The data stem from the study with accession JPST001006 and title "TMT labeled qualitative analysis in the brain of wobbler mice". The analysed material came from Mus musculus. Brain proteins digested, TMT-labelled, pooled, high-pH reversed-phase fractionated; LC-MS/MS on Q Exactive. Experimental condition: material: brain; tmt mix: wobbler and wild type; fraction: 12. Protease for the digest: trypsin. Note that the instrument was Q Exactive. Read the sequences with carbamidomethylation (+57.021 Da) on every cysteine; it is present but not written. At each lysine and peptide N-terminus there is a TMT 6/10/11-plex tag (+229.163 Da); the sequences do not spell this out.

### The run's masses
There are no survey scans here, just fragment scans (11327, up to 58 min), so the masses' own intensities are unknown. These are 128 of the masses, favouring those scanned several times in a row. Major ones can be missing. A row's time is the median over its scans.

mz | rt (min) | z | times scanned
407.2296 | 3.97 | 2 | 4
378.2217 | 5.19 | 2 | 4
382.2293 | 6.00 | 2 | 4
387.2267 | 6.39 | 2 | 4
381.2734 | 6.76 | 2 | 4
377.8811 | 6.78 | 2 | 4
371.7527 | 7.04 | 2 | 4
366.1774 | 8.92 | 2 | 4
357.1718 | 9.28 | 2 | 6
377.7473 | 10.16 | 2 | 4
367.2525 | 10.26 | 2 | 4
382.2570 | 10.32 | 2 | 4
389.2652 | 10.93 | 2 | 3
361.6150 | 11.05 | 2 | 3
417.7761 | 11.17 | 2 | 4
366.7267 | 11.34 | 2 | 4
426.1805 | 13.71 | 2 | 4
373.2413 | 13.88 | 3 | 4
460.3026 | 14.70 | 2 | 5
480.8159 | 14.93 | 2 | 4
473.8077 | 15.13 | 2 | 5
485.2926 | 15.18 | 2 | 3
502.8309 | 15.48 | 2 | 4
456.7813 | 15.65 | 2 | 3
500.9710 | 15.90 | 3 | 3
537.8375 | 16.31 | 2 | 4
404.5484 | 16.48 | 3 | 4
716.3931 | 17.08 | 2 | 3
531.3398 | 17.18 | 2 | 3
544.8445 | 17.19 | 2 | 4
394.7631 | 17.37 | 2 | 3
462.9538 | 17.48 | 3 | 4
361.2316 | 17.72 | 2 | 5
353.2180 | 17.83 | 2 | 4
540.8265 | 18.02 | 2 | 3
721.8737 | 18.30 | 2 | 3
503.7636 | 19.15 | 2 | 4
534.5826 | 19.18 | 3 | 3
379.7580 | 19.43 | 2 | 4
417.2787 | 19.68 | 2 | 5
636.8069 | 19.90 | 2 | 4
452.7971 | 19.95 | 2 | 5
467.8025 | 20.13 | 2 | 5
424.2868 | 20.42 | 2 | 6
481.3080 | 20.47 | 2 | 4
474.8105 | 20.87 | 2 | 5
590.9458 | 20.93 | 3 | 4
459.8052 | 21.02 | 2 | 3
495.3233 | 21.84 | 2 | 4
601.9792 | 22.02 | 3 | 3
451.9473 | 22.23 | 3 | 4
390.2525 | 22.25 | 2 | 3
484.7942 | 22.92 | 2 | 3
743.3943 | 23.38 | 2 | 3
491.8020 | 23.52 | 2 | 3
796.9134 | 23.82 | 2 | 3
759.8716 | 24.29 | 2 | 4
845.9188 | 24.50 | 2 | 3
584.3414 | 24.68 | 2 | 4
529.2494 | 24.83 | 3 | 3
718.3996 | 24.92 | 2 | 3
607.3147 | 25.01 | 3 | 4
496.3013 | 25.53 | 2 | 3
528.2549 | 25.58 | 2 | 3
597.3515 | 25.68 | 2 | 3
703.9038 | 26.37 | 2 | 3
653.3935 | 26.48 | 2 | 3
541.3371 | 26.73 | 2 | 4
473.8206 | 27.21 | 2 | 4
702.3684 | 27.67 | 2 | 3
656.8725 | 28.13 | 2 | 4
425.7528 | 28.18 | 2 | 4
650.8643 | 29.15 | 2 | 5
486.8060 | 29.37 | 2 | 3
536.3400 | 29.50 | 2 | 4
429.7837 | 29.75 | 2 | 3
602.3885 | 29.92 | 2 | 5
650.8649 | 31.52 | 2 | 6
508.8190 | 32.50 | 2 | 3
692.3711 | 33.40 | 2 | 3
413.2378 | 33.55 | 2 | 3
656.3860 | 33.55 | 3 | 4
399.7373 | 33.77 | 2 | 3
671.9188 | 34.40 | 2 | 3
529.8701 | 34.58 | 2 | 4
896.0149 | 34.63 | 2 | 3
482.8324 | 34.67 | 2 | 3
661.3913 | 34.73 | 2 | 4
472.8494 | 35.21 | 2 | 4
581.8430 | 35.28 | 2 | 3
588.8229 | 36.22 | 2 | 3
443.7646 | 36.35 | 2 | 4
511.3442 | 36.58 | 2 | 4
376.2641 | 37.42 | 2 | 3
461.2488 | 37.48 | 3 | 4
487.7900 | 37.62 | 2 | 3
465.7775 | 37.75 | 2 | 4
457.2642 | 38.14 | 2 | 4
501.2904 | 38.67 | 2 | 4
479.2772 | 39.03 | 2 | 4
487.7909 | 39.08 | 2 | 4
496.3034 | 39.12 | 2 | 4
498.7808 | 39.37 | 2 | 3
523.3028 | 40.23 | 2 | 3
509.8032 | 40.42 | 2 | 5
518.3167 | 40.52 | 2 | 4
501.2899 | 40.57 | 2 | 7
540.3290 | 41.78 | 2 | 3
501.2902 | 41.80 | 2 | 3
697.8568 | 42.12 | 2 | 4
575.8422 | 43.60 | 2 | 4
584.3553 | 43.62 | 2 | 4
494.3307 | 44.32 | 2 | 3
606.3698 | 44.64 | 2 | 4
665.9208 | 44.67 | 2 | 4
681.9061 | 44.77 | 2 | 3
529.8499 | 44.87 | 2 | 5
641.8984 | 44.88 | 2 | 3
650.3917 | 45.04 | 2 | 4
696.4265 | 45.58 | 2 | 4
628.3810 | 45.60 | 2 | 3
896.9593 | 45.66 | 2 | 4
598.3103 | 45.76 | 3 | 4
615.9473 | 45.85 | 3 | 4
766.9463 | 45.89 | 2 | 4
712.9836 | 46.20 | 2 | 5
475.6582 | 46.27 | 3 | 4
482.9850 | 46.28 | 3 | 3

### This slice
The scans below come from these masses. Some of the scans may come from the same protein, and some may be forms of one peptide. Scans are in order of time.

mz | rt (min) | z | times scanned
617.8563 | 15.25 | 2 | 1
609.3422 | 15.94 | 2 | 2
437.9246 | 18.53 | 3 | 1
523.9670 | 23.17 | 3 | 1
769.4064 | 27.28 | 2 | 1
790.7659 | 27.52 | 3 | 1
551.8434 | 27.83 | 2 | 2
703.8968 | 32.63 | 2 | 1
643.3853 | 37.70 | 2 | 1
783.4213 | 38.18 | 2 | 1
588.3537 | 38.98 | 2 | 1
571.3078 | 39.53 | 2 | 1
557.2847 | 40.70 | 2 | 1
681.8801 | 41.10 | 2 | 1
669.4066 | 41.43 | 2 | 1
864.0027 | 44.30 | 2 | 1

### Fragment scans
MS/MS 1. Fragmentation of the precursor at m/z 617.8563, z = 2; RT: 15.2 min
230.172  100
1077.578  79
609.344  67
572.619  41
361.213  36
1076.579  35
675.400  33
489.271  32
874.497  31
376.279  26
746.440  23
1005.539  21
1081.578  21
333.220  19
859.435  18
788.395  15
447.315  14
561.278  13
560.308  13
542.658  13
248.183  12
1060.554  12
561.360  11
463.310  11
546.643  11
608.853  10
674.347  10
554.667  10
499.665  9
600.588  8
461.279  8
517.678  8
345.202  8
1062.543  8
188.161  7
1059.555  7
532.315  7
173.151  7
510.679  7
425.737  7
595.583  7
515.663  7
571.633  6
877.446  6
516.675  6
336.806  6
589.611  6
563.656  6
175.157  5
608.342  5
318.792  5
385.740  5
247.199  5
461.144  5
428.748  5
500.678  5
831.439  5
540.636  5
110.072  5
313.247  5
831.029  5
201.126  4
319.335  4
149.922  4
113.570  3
Annotated peaks: 376.279 is y1 +K | 447.315 is y2 +A | 561.360 is y3 +N | 675.400 is y4 +N | 746.440 is y5 +A | 874.497 is y6 +Q | 361.213 is b1 +M | 489.271 is b2 +Q | 560.308 is b3 +A | 674.347 is b4 +N | 788.395 is b5 +N | 859.435 is b6 +A | 333.220 is a1 | 461.279 is a2 | 532.315 is a3 | 831.439 is a6 | 608.853 is parent-H2O^2+ | 609.344 is parent-NH3^2+ | 230.172 is intact tag
Top candidate: MQANNAK
Reliability: 99%
Protein: Large ribosomal subunit protein eL29 (Rpl29, P47915)

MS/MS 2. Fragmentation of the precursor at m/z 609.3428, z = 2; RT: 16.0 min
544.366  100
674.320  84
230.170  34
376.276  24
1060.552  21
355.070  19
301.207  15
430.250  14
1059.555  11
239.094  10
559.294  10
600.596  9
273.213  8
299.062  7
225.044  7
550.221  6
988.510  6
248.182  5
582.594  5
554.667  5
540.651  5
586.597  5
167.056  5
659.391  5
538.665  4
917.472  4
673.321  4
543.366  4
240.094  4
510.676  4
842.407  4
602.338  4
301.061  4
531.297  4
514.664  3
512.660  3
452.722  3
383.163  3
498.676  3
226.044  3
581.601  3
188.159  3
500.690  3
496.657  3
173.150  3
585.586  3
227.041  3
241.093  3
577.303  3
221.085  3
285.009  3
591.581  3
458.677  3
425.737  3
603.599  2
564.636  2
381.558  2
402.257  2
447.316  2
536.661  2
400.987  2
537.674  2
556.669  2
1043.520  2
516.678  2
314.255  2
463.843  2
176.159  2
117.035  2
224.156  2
Annotated peaks: 376.276 is y1 +K | 447.316 is y2 +A | 544.366 is y3 +P | 659.391 is y4 +D | 917.472 is y6 +EE | 301.207 is b1 +A | 430.250 is b2 +E | 559.294 is b3 +E | 674.320 is b4 +D | 842.407 is b6 +PA | 273.213 is a1 | 402.257 is a2 | 531.297 is a3 | 230.170 is intact tag
Top candidate: AEEDPAK
Reliability: 99%
Protein: Phosphatidylinositol transfer protein alpha isoform (Pitpna, P53810)

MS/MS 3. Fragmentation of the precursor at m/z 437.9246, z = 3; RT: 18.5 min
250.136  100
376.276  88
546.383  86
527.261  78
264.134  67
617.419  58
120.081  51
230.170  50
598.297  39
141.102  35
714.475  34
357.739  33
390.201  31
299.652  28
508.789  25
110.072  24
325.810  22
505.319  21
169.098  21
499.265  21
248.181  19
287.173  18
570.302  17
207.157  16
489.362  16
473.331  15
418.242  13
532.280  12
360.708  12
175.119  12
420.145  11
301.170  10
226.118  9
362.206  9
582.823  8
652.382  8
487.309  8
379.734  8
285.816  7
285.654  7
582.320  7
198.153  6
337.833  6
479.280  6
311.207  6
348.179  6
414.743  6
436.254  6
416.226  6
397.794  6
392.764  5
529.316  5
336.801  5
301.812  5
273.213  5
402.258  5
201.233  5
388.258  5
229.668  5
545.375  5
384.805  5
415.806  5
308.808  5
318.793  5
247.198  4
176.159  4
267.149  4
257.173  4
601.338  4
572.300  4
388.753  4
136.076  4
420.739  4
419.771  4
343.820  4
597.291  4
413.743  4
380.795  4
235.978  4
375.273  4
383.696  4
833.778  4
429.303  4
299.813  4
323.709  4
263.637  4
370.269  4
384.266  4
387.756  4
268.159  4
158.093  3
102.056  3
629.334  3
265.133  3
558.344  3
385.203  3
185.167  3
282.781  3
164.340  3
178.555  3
Annotated peaks: 376.276 is y1 +K | 489.362 is y2 +L | 546.383 is y3 +G | 617.419 is y4 +A | 714.475 is y5 +P | 357.739 is y5^2+ | 390.201 is b1 +C | 527.261 is b2 +H | 264.134 is b2^2+ | 598.297 is b3 +A | 299.652 is b3^2+ | 348.179 is b4^2+ +P | 383.696 is b5^2+ +A | 362.206 is a1 | 499.265 is a2 | 570.302 is a3 | 141.102 is int. AP-CO | 169.098 is int. AP | 226.118 is int. PAG | 110.072 is imm. H | 230.170 is intact tag
Top candidate: CHAPAGLK
Reliability: 99%
Protein: Leucine-rich repeat-containing protein 4B (Lrrc4b, P0C192)

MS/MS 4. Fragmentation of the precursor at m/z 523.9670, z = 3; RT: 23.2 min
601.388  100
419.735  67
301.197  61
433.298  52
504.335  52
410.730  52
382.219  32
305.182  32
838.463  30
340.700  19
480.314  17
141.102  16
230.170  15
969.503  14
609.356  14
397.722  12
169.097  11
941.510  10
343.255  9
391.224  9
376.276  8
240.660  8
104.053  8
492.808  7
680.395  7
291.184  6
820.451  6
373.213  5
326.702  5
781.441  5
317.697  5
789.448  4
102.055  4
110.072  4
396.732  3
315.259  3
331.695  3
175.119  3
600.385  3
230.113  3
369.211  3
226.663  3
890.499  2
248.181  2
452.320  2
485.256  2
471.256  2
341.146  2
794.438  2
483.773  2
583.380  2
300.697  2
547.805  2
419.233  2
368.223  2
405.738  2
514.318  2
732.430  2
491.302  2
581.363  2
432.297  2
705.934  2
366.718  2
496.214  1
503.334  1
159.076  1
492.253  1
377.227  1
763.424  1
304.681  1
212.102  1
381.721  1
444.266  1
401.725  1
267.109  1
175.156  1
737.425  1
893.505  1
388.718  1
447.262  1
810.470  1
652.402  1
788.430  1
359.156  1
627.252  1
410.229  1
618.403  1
Annotated peaks: 376.276 is y1 +K | 433.298 is y2 +G | 504.335 is y3 +A | 601.388 is y4 +P | 301.197 is y4^2+ | 732.430 is y5 +M | 366.718 is y5^2+ | 789.448 is y6 +G | 890.499 is y7 +T | 343.255 is b1 +I | 480.314 is b2 +H | 240.660 is b2^2+ | 609.356 is b3 +E | 305.182 is b3^2+ | 680.395 is b4 +A | 340.700 is b4^2+ | 781.441 is b5 +T | 391.224 is b5^2+ | 838.463 is b6 +G | 419.735 is b6^2+ | 969.503 is b7 +M | 485.256 is b7^2+ | 583.380 is y4-H2O | 331.695 is b4-H2O^2+ | 763.424 is b5-H2O | 382.219 is b5-H2O^2+ | 820.451 is b6-H2O | 410.730 is b6-H2O^2+ | 315.259 is a1 | 452.320 is a2 | 581.363 is a3 | 652.402 is a4 | 810.470 is a6 | 941.510 is a7 | 141.102 is int. PA-CO | 159.076 is int. TG | 169.097 is int. PA | 212.102 is int. ATG-H2O | 230.113 is int. ATG | 267.109 is int. HE | 359.156 is int. EATG | 102.055 is imm. E | 104.053 is imm. M | 110.072 is imm. H | 230.170 is intact tag
Top candidate: IHEATGMPAGK
Reliability: 99%
Protein: Splicing factor 3A subunit 1 (Sf3a1, Q8K4Z5)

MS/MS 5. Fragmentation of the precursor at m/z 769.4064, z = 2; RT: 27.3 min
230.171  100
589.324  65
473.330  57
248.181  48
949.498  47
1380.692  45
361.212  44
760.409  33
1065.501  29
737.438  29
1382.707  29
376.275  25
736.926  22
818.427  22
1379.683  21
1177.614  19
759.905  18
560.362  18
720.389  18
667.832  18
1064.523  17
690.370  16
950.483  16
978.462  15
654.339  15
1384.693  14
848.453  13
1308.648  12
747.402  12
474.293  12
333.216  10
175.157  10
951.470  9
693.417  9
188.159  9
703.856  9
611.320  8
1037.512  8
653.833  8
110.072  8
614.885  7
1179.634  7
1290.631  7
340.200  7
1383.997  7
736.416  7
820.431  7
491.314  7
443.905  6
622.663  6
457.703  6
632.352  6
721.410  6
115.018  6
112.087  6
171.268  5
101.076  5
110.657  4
Annotated peaks: 376.275 is y1 +K | 473.330 is y2 +P | 560.362 is y3 +S | 720.389 is y4 +C | 848.453 is y5 +Q | 949.498 is y6 +T | 1064.523 is y7 +D | 1177.614 is y8 +L | 361.212 is b1 +M | 474.293 is b2 +L | 589.324 is b3 +D | 690.370 is b4 +T | 818.427 is b5 +Q | 978.462 is b6 +C | 1065.501 is b7 +S | 333.216 is a1 | 760.409 is parent-H2O^2+ | 230.171 is intact tag
Top candidate: MLDTQCSPK
Reliability: 99%
Protein: Brefeldin A-inhibited guanine nucleotide-exchange protein 3 (Arfgef3, Q3UGY8)

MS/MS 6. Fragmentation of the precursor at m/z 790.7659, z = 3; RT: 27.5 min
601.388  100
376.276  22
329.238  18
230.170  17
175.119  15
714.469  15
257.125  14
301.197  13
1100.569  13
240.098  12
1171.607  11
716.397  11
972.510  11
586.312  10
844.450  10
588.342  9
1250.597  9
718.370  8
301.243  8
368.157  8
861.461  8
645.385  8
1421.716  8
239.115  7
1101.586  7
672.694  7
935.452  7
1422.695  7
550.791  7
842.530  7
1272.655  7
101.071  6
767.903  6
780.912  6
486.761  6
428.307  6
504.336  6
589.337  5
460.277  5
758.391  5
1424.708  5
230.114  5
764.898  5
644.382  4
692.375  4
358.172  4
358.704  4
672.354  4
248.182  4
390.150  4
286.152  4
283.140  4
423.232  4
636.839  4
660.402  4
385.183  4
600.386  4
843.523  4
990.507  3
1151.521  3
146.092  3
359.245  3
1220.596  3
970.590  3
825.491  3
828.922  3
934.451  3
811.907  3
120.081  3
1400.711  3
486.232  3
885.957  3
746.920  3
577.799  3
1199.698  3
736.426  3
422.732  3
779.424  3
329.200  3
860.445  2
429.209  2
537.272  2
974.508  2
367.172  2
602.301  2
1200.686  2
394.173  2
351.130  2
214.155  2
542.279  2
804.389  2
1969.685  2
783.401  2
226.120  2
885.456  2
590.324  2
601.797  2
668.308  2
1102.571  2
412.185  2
Annotated peaks: 376.276 is y1 +K | 504.336 is y2 +Q | 601.388 is y3 +P | 301.197 is y3^2+ | 714.469 is y4 +L | 842.530 is y5 +Q | 970.590 is y6 +Q | 1199.698 is y8 +TQ | 329.238 is b1 +V | 460.277 is b2 +M | 588.342 is b3 +Q | 716.397 is b4 +Q | 844.450 is b5 +Q | 972.510 is b6 +Q | 1100.569 is b7 +Q | 1171.607 is b8 +A | 1272.655 is b9 +T | 1400.711 is b10 +Q | 359.245 is y1-NH3 | 825.491 is y5-NH3 | 301.243 is a1 | 226.120 is int. PQ | 230.114 is int. TQ | 257.125 is int. QQ | 358.172 is int. TQQ | 385.183 is int. QQQ | 429.209 is int. QQAT | 486.232 is int. TQQQ | 101.071 is imm. Q | 230.170 is intact tag
Top candidate: VMQQQQQATQQQLPQK
Reliability: 99%
Protein: Splicing factor 3A subunit 1 (Sf3a1, Q8K4Z5)

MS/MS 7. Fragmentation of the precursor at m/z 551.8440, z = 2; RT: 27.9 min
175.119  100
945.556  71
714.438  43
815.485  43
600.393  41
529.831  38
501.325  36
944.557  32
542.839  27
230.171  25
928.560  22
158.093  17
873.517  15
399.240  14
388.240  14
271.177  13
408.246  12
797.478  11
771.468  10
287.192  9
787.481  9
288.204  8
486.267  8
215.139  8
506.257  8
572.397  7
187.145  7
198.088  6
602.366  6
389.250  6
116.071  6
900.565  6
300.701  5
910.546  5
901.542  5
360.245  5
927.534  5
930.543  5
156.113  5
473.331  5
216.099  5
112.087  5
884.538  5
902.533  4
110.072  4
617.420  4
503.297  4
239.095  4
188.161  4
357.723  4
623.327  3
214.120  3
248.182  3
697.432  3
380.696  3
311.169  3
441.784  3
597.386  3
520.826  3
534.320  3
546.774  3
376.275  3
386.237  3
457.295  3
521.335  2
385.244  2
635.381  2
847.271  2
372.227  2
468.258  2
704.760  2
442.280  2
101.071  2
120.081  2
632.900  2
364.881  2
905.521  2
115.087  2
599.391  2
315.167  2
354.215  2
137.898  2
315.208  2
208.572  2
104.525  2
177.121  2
Annotated peaks: 175.119 is y1 +R | 288.204 is y2 +L | 389.250 is y3 +T | 503.297 is y4 +N | 602.366 is y5 +V | 287.192 is b1 +G | 388.240 is b2 +T | 501.325 is b3 +L | 600.393 is b4 +V | 714.438 is b5 +N | 815.485 is b6 +T | 928.560 is b7 +L | 158.093 is y1-NH3 | 271.177 is y2-NH3 | 372.227 is y3-NH3 | 486.267 is y4-NH3 | 697.432 is y6-H2O | 797.478 is b6-H2O | 360.245 is a2 | 473.331 is a3 | 572.397 is a4 | 542.839 is parent-H2O^2+ | 187.145 is int. TL-CO | 198.088 is int. NT-H2O | 214.120 is int. VN | 215.139 is int. TL | 216.099 is int. NT | 315.167 is int. VNT | 112.087 is imm. R-NH3 | 230.171 is intact tag
Top candidate: GTLVNTLR
Reliability: 99%
Protein: Long-chain-fatty-acid--CoA ligase ACSBG1 (Acsbg1, Q99PU5)

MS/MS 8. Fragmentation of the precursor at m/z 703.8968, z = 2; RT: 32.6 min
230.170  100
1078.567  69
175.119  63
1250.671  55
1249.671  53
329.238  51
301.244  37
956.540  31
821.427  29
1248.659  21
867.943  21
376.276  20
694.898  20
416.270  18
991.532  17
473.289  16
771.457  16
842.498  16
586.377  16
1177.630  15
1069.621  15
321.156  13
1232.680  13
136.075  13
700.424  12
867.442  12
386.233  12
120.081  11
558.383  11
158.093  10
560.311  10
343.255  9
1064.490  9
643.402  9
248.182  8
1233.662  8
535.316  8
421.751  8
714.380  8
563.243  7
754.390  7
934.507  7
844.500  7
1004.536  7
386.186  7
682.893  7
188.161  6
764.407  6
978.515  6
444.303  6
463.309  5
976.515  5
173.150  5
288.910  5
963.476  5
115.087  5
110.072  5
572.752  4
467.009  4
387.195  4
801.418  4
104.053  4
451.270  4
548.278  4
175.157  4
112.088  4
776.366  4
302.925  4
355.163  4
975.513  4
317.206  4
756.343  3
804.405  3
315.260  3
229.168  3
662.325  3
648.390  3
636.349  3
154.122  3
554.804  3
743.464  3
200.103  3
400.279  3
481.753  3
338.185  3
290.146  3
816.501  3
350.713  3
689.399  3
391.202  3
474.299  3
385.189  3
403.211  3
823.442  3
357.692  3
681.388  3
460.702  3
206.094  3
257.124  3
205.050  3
Annotated peaks: 175.119 is y1 +R | 338.185 is y2 +Y | 451.270 is y3 +L | 636.349 is y5 +AN | 764.407 is y7 +GA | 821.427 is y8 +G | 934.507 is y9 +I | 991.532 is y10 +G | 1078.567 is y11 +S | 329.238 is b1 +V | 416.270 is b2 +S | 473.289 is b3 +G | 586.377 is b4 +I | 643.402 is b5 +G | 700.424 is b6 +G | 771.457 is b7 +A | 842.498 is b8 +A | 956.540 is b9 +N | 1069.621 is b10 +L | 1232.680 is b11 +Y | 158.093 is y1-NH3 | 321.156 is y2-NH3 | 548.278 is y4-NH3 | 804.405 is y8-NH3 | 301.244 is a1 | 558.383 is a4 | 743.464 is a7 | 694.898 is parent-H2O^2+ | 200.103 is int. GAA | 257.124 is int. AAN | 112.088 is imm. R-NH3 | 136.075 is imm. Y | 230.170 is intact tag
Top candidate: VSGIGGAANLYR
Reliability: 99%
Protein: Brefeldin A-inhibited guanine nucleotide-exchange protein 3 (Arfgef3, Q3UGY8)

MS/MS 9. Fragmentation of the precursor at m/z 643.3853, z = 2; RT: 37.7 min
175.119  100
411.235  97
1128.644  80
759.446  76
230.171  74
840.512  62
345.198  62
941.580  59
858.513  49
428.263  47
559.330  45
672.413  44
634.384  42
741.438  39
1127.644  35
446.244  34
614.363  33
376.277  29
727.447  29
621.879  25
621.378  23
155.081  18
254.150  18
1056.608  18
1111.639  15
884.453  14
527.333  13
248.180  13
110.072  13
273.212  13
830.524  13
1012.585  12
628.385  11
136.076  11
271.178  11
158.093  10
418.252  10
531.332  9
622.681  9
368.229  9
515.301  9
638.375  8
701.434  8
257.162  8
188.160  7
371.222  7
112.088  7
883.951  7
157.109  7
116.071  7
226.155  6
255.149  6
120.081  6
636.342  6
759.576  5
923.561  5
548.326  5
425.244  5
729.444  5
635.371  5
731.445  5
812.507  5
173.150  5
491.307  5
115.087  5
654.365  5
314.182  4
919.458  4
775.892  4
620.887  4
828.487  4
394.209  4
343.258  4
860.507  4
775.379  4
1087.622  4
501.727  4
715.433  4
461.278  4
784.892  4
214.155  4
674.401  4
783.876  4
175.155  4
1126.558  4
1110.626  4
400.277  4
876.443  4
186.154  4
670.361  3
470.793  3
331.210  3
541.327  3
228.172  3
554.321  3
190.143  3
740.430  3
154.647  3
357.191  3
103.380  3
Annotated peaks: 175.119 is y1 +R | 331.210 is y3 +GV | 428.263 is y4 +P | 527.333 is y5 +V | 614.363 is y6 +S | 727.447 is y7 +L | 941.580 is y9 +TL | 345.198 is b1 +D | 446.244 is b2 +T | 559.330 is b3 +L | 672.413 is b4 +L | 759.446 is b5 +S | 858.513 is b6 +V | 1012.585 is b8 +PG | 157.109 is y1-H2O | 158.093 is y1-NH3 | 257.162 is y2-NH3 | 314.182 is y3-NH3 | 411.235 is y4-NH3 | 923.561 is y9-H2O | 741.438 is b5-H2O | 840.512 is b6-H2O | 418.252 is a2 | 531.332 is a3 | 830.524 is a6 | 634.384 is parent-H2O^2+ | 155.081 is int. PG | 254.150 is int. VPG | 112.088 is imm. R-NH3 | 230.171 is intact tag
Top candidate: DTLLSVPGVR
Reliability: 99%
Protein: Probable proton-coupled zinc antiporter SLC30A3 (Slc30a3, P97441)

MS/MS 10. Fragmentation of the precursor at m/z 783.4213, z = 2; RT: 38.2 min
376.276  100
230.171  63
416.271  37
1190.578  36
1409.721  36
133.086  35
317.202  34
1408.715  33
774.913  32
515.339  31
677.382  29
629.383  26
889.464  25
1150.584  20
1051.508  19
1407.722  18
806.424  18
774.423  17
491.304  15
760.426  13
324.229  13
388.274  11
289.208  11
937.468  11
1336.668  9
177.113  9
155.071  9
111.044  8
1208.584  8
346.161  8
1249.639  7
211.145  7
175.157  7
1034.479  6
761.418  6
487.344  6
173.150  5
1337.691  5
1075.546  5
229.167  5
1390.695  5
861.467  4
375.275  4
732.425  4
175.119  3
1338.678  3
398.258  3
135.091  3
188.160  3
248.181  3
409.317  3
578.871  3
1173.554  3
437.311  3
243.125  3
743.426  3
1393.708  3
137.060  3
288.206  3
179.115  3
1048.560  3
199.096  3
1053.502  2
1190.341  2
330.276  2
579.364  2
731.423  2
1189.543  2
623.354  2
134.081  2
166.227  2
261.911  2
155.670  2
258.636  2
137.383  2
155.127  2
Annotated peaks: 376.276 is y1 +K | 491.304 is y2 +D | 677.382 is y3 +W | 806.424 is y4 +E | 937.468 is y5 +M | 1051.508 is y6 +N | 1150.584 is y7 +V | 1249.639 is y8 +V | 317.202 is b1 +S | 416.271 is b2 +V | 515.339 is b3 +V | 629.383 is b4 +N | 760.426 is b5 +M | 889.464 is b6 +E | 1075.546 is b7 +W | 1190.578 is b8 +D | 1034.479 is y6-NH3 | 398.258 is b2-H2O | 1173.554 is b8-NH3 | 289.208 is a1 | 388.274 is a2 | 487.344 is a3 | 732.425 is a5 | 861.467 is a6 | 774.423 is parent-H2O^2+ | 774.913 is parent-NH3^2+ | 230.171 is intact tag
Top candidate: SVVNMEWDK
Reliability: 99%
Protein: Bifunctional glutamate/proline--tRNA ligase (Eprs1, Q8CGC7)

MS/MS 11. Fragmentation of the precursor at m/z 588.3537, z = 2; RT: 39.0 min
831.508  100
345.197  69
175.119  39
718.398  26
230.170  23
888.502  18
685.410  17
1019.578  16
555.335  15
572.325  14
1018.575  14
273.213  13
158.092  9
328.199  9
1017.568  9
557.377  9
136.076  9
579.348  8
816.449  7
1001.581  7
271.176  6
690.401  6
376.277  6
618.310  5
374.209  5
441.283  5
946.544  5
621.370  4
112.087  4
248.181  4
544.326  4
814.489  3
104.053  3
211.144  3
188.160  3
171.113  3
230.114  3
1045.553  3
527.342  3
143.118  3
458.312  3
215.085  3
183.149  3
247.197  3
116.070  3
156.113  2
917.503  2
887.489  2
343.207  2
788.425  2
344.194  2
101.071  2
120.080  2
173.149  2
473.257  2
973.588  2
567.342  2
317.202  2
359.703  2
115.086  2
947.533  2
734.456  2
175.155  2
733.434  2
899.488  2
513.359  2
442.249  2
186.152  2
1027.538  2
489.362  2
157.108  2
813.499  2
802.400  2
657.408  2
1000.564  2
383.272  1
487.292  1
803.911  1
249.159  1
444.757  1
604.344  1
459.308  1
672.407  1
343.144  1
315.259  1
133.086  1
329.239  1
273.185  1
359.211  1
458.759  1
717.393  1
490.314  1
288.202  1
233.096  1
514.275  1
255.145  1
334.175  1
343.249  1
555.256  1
Annotated peaks: 175.119 is y1 +R | 288.202 is y2 +L | 458.312 is y4 +IG | 621.370 is y5 +Y | 734.456 is y6 +L | 831.508 is y7 +P | 345.197 is b1 +D | 442.249 is b2 +P | 555.335 is b3 +L | 718.398 is b4 +Y | 888.502 is b6 +IG | 1001.581 is b7 +L | 157.108 is y1-H2O | 158.092 is y1-NH3 | 271.176 is y2-NH3 | 328.199 is y3-NH3 | 441.283 is y4-NH3 | 604.344 is y5-NH3 | 814.489 is y7-NH3 | 317.202 is a1 | 527.342 is a3 | 690.401 is a4 | 973.588 is a7 | 579.348 is parent-H2O^2+ | 143.118 is int. IG-CO | 171.113 is int. IG | 183.149 is int. PL-CO | 211.144 is int. PL | 334.175 is int. YIG | 374.209 is int. PLY | 487.292 is int. PLYI | 112.087 is imm. R-NH3 | 136.076 is imm. Y | 230.170 is intact tag
Top candidate: DPLYIGLR
Reliability: 99%
Protein: NADP-dependent malic enzyme (Me1, P06801)

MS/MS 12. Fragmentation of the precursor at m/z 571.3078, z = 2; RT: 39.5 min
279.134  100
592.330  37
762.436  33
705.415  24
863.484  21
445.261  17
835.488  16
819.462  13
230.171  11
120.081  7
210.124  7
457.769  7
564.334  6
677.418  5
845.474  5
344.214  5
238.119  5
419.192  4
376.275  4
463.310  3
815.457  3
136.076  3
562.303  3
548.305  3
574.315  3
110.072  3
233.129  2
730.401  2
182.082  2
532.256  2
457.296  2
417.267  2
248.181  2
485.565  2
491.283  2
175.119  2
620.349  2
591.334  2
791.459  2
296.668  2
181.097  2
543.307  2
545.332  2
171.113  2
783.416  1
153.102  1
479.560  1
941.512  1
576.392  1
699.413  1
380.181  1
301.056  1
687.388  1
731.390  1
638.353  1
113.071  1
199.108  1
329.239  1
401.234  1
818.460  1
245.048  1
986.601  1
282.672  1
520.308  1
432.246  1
Annotated peaks: 182.082 is y1 +Y | 279.134 is y2 +P | 380.181 is y3 +T | 344.214 is b1 +N | 445.261 is b2 +T | 592.330 is b3 +F | 705.415 is b4 +I | 762.436 is b5 +G | 863.484 is b6 +T | 419.192 is y4-H2O | 574.315 is b3-H2O | 845.474 is b6-H2O | 417.267 is a2 | 564.334 is a3 | 677.418 is a4 | 835.488 is a6 | 562.303 is parent-H2O^2+ | 171.113 is int. IG | 181.097 is int. TP-H2O | 199.108 is int. TP | 120.081 is imm. F | 136.076 is imm. Y | 230.171 is intact tag
Top candidate: NTFIGTPY
Reliability: 99%
Protein: Misshapen-like kinase 1 (Mink1, Q9JM52) (or a close relative)

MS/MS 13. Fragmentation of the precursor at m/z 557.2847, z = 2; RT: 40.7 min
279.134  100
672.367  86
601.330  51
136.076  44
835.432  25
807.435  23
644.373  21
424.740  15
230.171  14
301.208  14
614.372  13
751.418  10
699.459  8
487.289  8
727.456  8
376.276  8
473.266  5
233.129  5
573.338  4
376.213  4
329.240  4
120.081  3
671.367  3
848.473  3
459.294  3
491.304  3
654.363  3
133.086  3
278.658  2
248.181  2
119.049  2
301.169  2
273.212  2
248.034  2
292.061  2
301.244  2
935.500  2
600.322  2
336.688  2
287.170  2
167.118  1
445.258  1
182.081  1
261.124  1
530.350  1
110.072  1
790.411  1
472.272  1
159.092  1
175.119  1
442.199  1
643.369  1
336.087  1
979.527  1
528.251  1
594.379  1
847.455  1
Annotated peaks: 182.081 is y1 +Y | 279.134 is y2 +P | 442.199 is y3 +Y | 301.208 is b1 +A | 487.289 is b2 +W | 601.330 is b3 +N | 672.367 is b4 +A | 835.432 is b5 +Y | 261.124 is y2-H2O | 654.363 is b4-H2O | 273.212 is a1 | 459.294 is a2 | 573.338 is a3 | 644.373 is a4 | 807.435 is a5 | 136.076 is imm. Y | 159.092 is imm. W | 230.171 is intact tag
Top candidate: AWNAYPY
Reliability: 99%
Protein: Phosphatidylinositol transfer protein alpha isoform (Pitpna, P53810) (or a close relative)

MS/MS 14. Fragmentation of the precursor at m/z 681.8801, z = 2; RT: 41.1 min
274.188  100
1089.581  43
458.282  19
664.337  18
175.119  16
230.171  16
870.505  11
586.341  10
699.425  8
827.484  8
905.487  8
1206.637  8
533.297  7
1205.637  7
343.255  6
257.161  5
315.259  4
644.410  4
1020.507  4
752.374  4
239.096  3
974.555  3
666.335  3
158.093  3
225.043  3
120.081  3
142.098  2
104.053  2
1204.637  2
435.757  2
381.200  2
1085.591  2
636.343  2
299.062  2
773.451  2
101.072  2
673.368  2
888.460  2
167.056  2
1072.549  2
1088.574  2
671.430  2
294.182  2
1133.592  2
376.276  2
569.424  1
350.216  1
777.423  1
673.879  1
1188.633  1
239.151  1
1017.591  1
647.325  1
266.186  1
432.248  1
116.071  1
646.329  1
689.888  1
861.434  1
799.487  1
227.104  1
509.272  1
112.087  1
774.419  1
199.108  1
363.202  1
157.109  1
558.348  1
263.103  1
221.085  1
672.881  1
Annotated peaks: 175.119 is y1 +R | 274.188 is y2 +V | 664.337 is y5 +QFD | 777.423 is y6 +L | 905.487 is y7 +Q | 1020.507 is y8 +D | 343.255 is b1 +L | 458.282 is b2 +D | 586.341 is b3 +Q | 699.425 is b4 +L | 827.484 is b5 +Q | 974.555 is b6 +F | 1089.581 is b7 +D | 157.109 is y1-H2O | 158.093 is y1-NH3 | 257.161 is y2-NH3 | 646.329 is y5-H2O | 888.460 is y7-NH3 | 1072.549 is b7-NH3 | 315.259 is a1 | 558.348 is a3 | 671.430 is a4 | 799.487 is a5 | 672.881 is parent-H2O^2+ | 673.368 is parent-NH3^2+ | 263.103 is int. FD | 101.072 is imm. Q | 112.087 is imm. R-NH3 | 120.081 is imm. F | 230.171 is intact tag
Top candidate: LDQLQFDVR
Reliability: 99%
Protein: Misshapen-like kinase 1 (Mink1, Q9JM52)
Further peaks fit a co-eluting peptide: AMTMPPVSQPEGSIVLR/3 at m/z 681.36, with 432.248 is b2 | 533.297 is b3 | 644.410 is y6 | 773.451 is y7 | 870.505 is y8 | 1085.591 is y10

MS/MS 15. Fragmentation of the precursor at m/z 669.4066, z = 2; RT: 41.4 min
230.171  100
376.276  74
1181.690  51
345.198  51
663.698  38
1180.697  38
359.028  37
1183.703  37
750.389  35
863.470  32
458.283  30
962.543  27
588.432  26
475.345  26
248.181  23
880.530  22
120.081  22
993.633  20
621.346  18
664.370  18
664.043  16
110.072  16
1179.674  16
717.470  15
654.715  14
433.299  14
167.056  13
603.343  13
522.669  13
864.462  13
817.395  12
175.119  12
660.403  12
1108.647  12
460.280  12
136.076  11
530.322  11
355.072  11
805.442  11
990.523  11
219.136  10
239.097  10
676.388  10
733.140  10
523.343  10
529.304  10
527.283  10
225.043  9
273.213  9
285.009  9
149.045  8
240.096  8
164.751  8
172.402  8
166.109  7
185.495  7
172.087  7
Annotated peaks: 376.276 is y1 +K | 475.345 is y2 +V | 588.432 is y3 +L | 717.470 is y4 +E | 880.530 is y5 +Y | 993.633 is y6 +I | 345.198 is b1 +D | 458.283 is b2 +I | 621.346 is b3 +Y | 750.389 is b4 +E | 863.470 is b5 +L | 962.543 is b6 +V | 603.343 is b3-H2O | 660.403 is parent-H2O^2+ | 136.076 is imm. Y | 230.171 is intact tag
Top candidate: DIYELVK
Reliability: 99%
Protein: Ras-related protein Rab-39B (Rab39b, Q8BHC1)

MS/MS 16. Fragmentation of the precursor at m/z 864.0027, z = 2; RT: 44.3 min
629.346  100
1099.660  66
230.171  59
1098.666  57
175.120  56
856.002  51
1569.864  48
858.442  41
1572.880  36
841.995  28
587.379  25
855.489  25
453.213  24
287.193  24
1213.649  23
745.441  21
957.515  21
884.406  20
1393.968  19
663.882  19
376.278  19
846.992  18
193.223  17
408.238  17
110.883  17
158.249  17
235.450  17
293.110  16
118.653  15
Annotated peaks: 175.120 is y1 +R | 1098.666 is y9 | 287.193 is b1 +G | 629.346 is b4 +LND | 858.442 is b6 +TQ | 957.515 is b7 +V | 1213.649 is b9 +QQ | 855.489 is parent-NH3^2+ | 230.171 is intact tag
Top candidate: GLNDTQVQQLLLR
Reliability: 99%
Protein: Brefeldin A-inhibited guanine nucleotide-exchange protein 3 (Arfgef3, Q3UGY8)

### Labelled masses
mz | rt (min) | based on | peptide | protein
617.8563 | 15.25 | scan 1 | MQANNAK | Rpl29
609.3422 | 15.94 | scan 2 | AEEDPAK | Pitpna
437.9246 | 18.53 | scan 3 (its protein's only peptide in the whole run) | CHAPAGLK | Lrrc4b (rests on one peptide)
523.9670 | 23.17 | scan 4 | IHEATGMPAGK | Sf3a1
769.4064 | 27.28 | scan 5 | MLDTQCSPK | Arfgef3
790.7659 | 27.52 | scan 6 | VMQQQQQATQQQLPQK | Sf3a1
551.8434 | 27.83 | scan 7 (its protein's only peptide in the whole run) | GTLVNTLR | Acsbg1 (rests on one peptide)
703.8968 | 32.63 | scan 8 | VSGIGGAANLYR | Arfgef3
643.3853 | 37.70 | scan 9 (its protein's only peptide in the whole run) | DTLLSVPGVR | Slc30a3 (rests on one peptide)
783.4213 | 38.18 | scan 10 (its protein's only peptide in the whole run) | SVVNMEWDK | Eprs1 (rests on one peptide)
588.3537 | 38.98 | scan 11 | DPLYIGLR | Me1
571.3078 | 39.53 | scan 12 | NTFIGTPY | Mink1 (or a close relative)
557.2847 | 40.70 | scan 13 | AWNAYPY | Pitpna (or a close relative)
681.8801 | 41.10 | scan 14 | LDQLQFDVR | Mink1
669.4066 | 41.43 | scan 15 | DIYELVK | Rab39b
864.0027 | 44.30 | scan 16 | GLNDTQVQQLLLR | Arfgef3

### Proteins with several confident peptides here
- Scans 2 and 13: 2 peptides of Phosphatidylinositol transfer protein alpha isoform (Pitpna, P53810). These scans cover residues 88-94 and 157-163 of its 271 residues. 1 of the peptides could also come from a close relative.
- Scans 4 and 6: 2 peptides of Splicing factor 3A subunit 1 (Sf3a1, Q8K4Z5). These scans cover residues 116-131 and 742-752 of its 791 residues.
- Scans 5, 8 and 16: 3 peptides of Brefeldin A-inhibited guanine nucleotide-exchange protein 3 (Arfgef3, Q3UGY8). These scans cover residues 445-457, 1665-1673 and 1792-1803 of its 2170 residues.
- Scans 12 and 14: 2 peptides of Misshapen-like kinase 1 (Mink1, Q9JM52). These scans cover residues 186-193 and 958-966 of its 1308 residues. 1 of the peptides could also come from a close relative.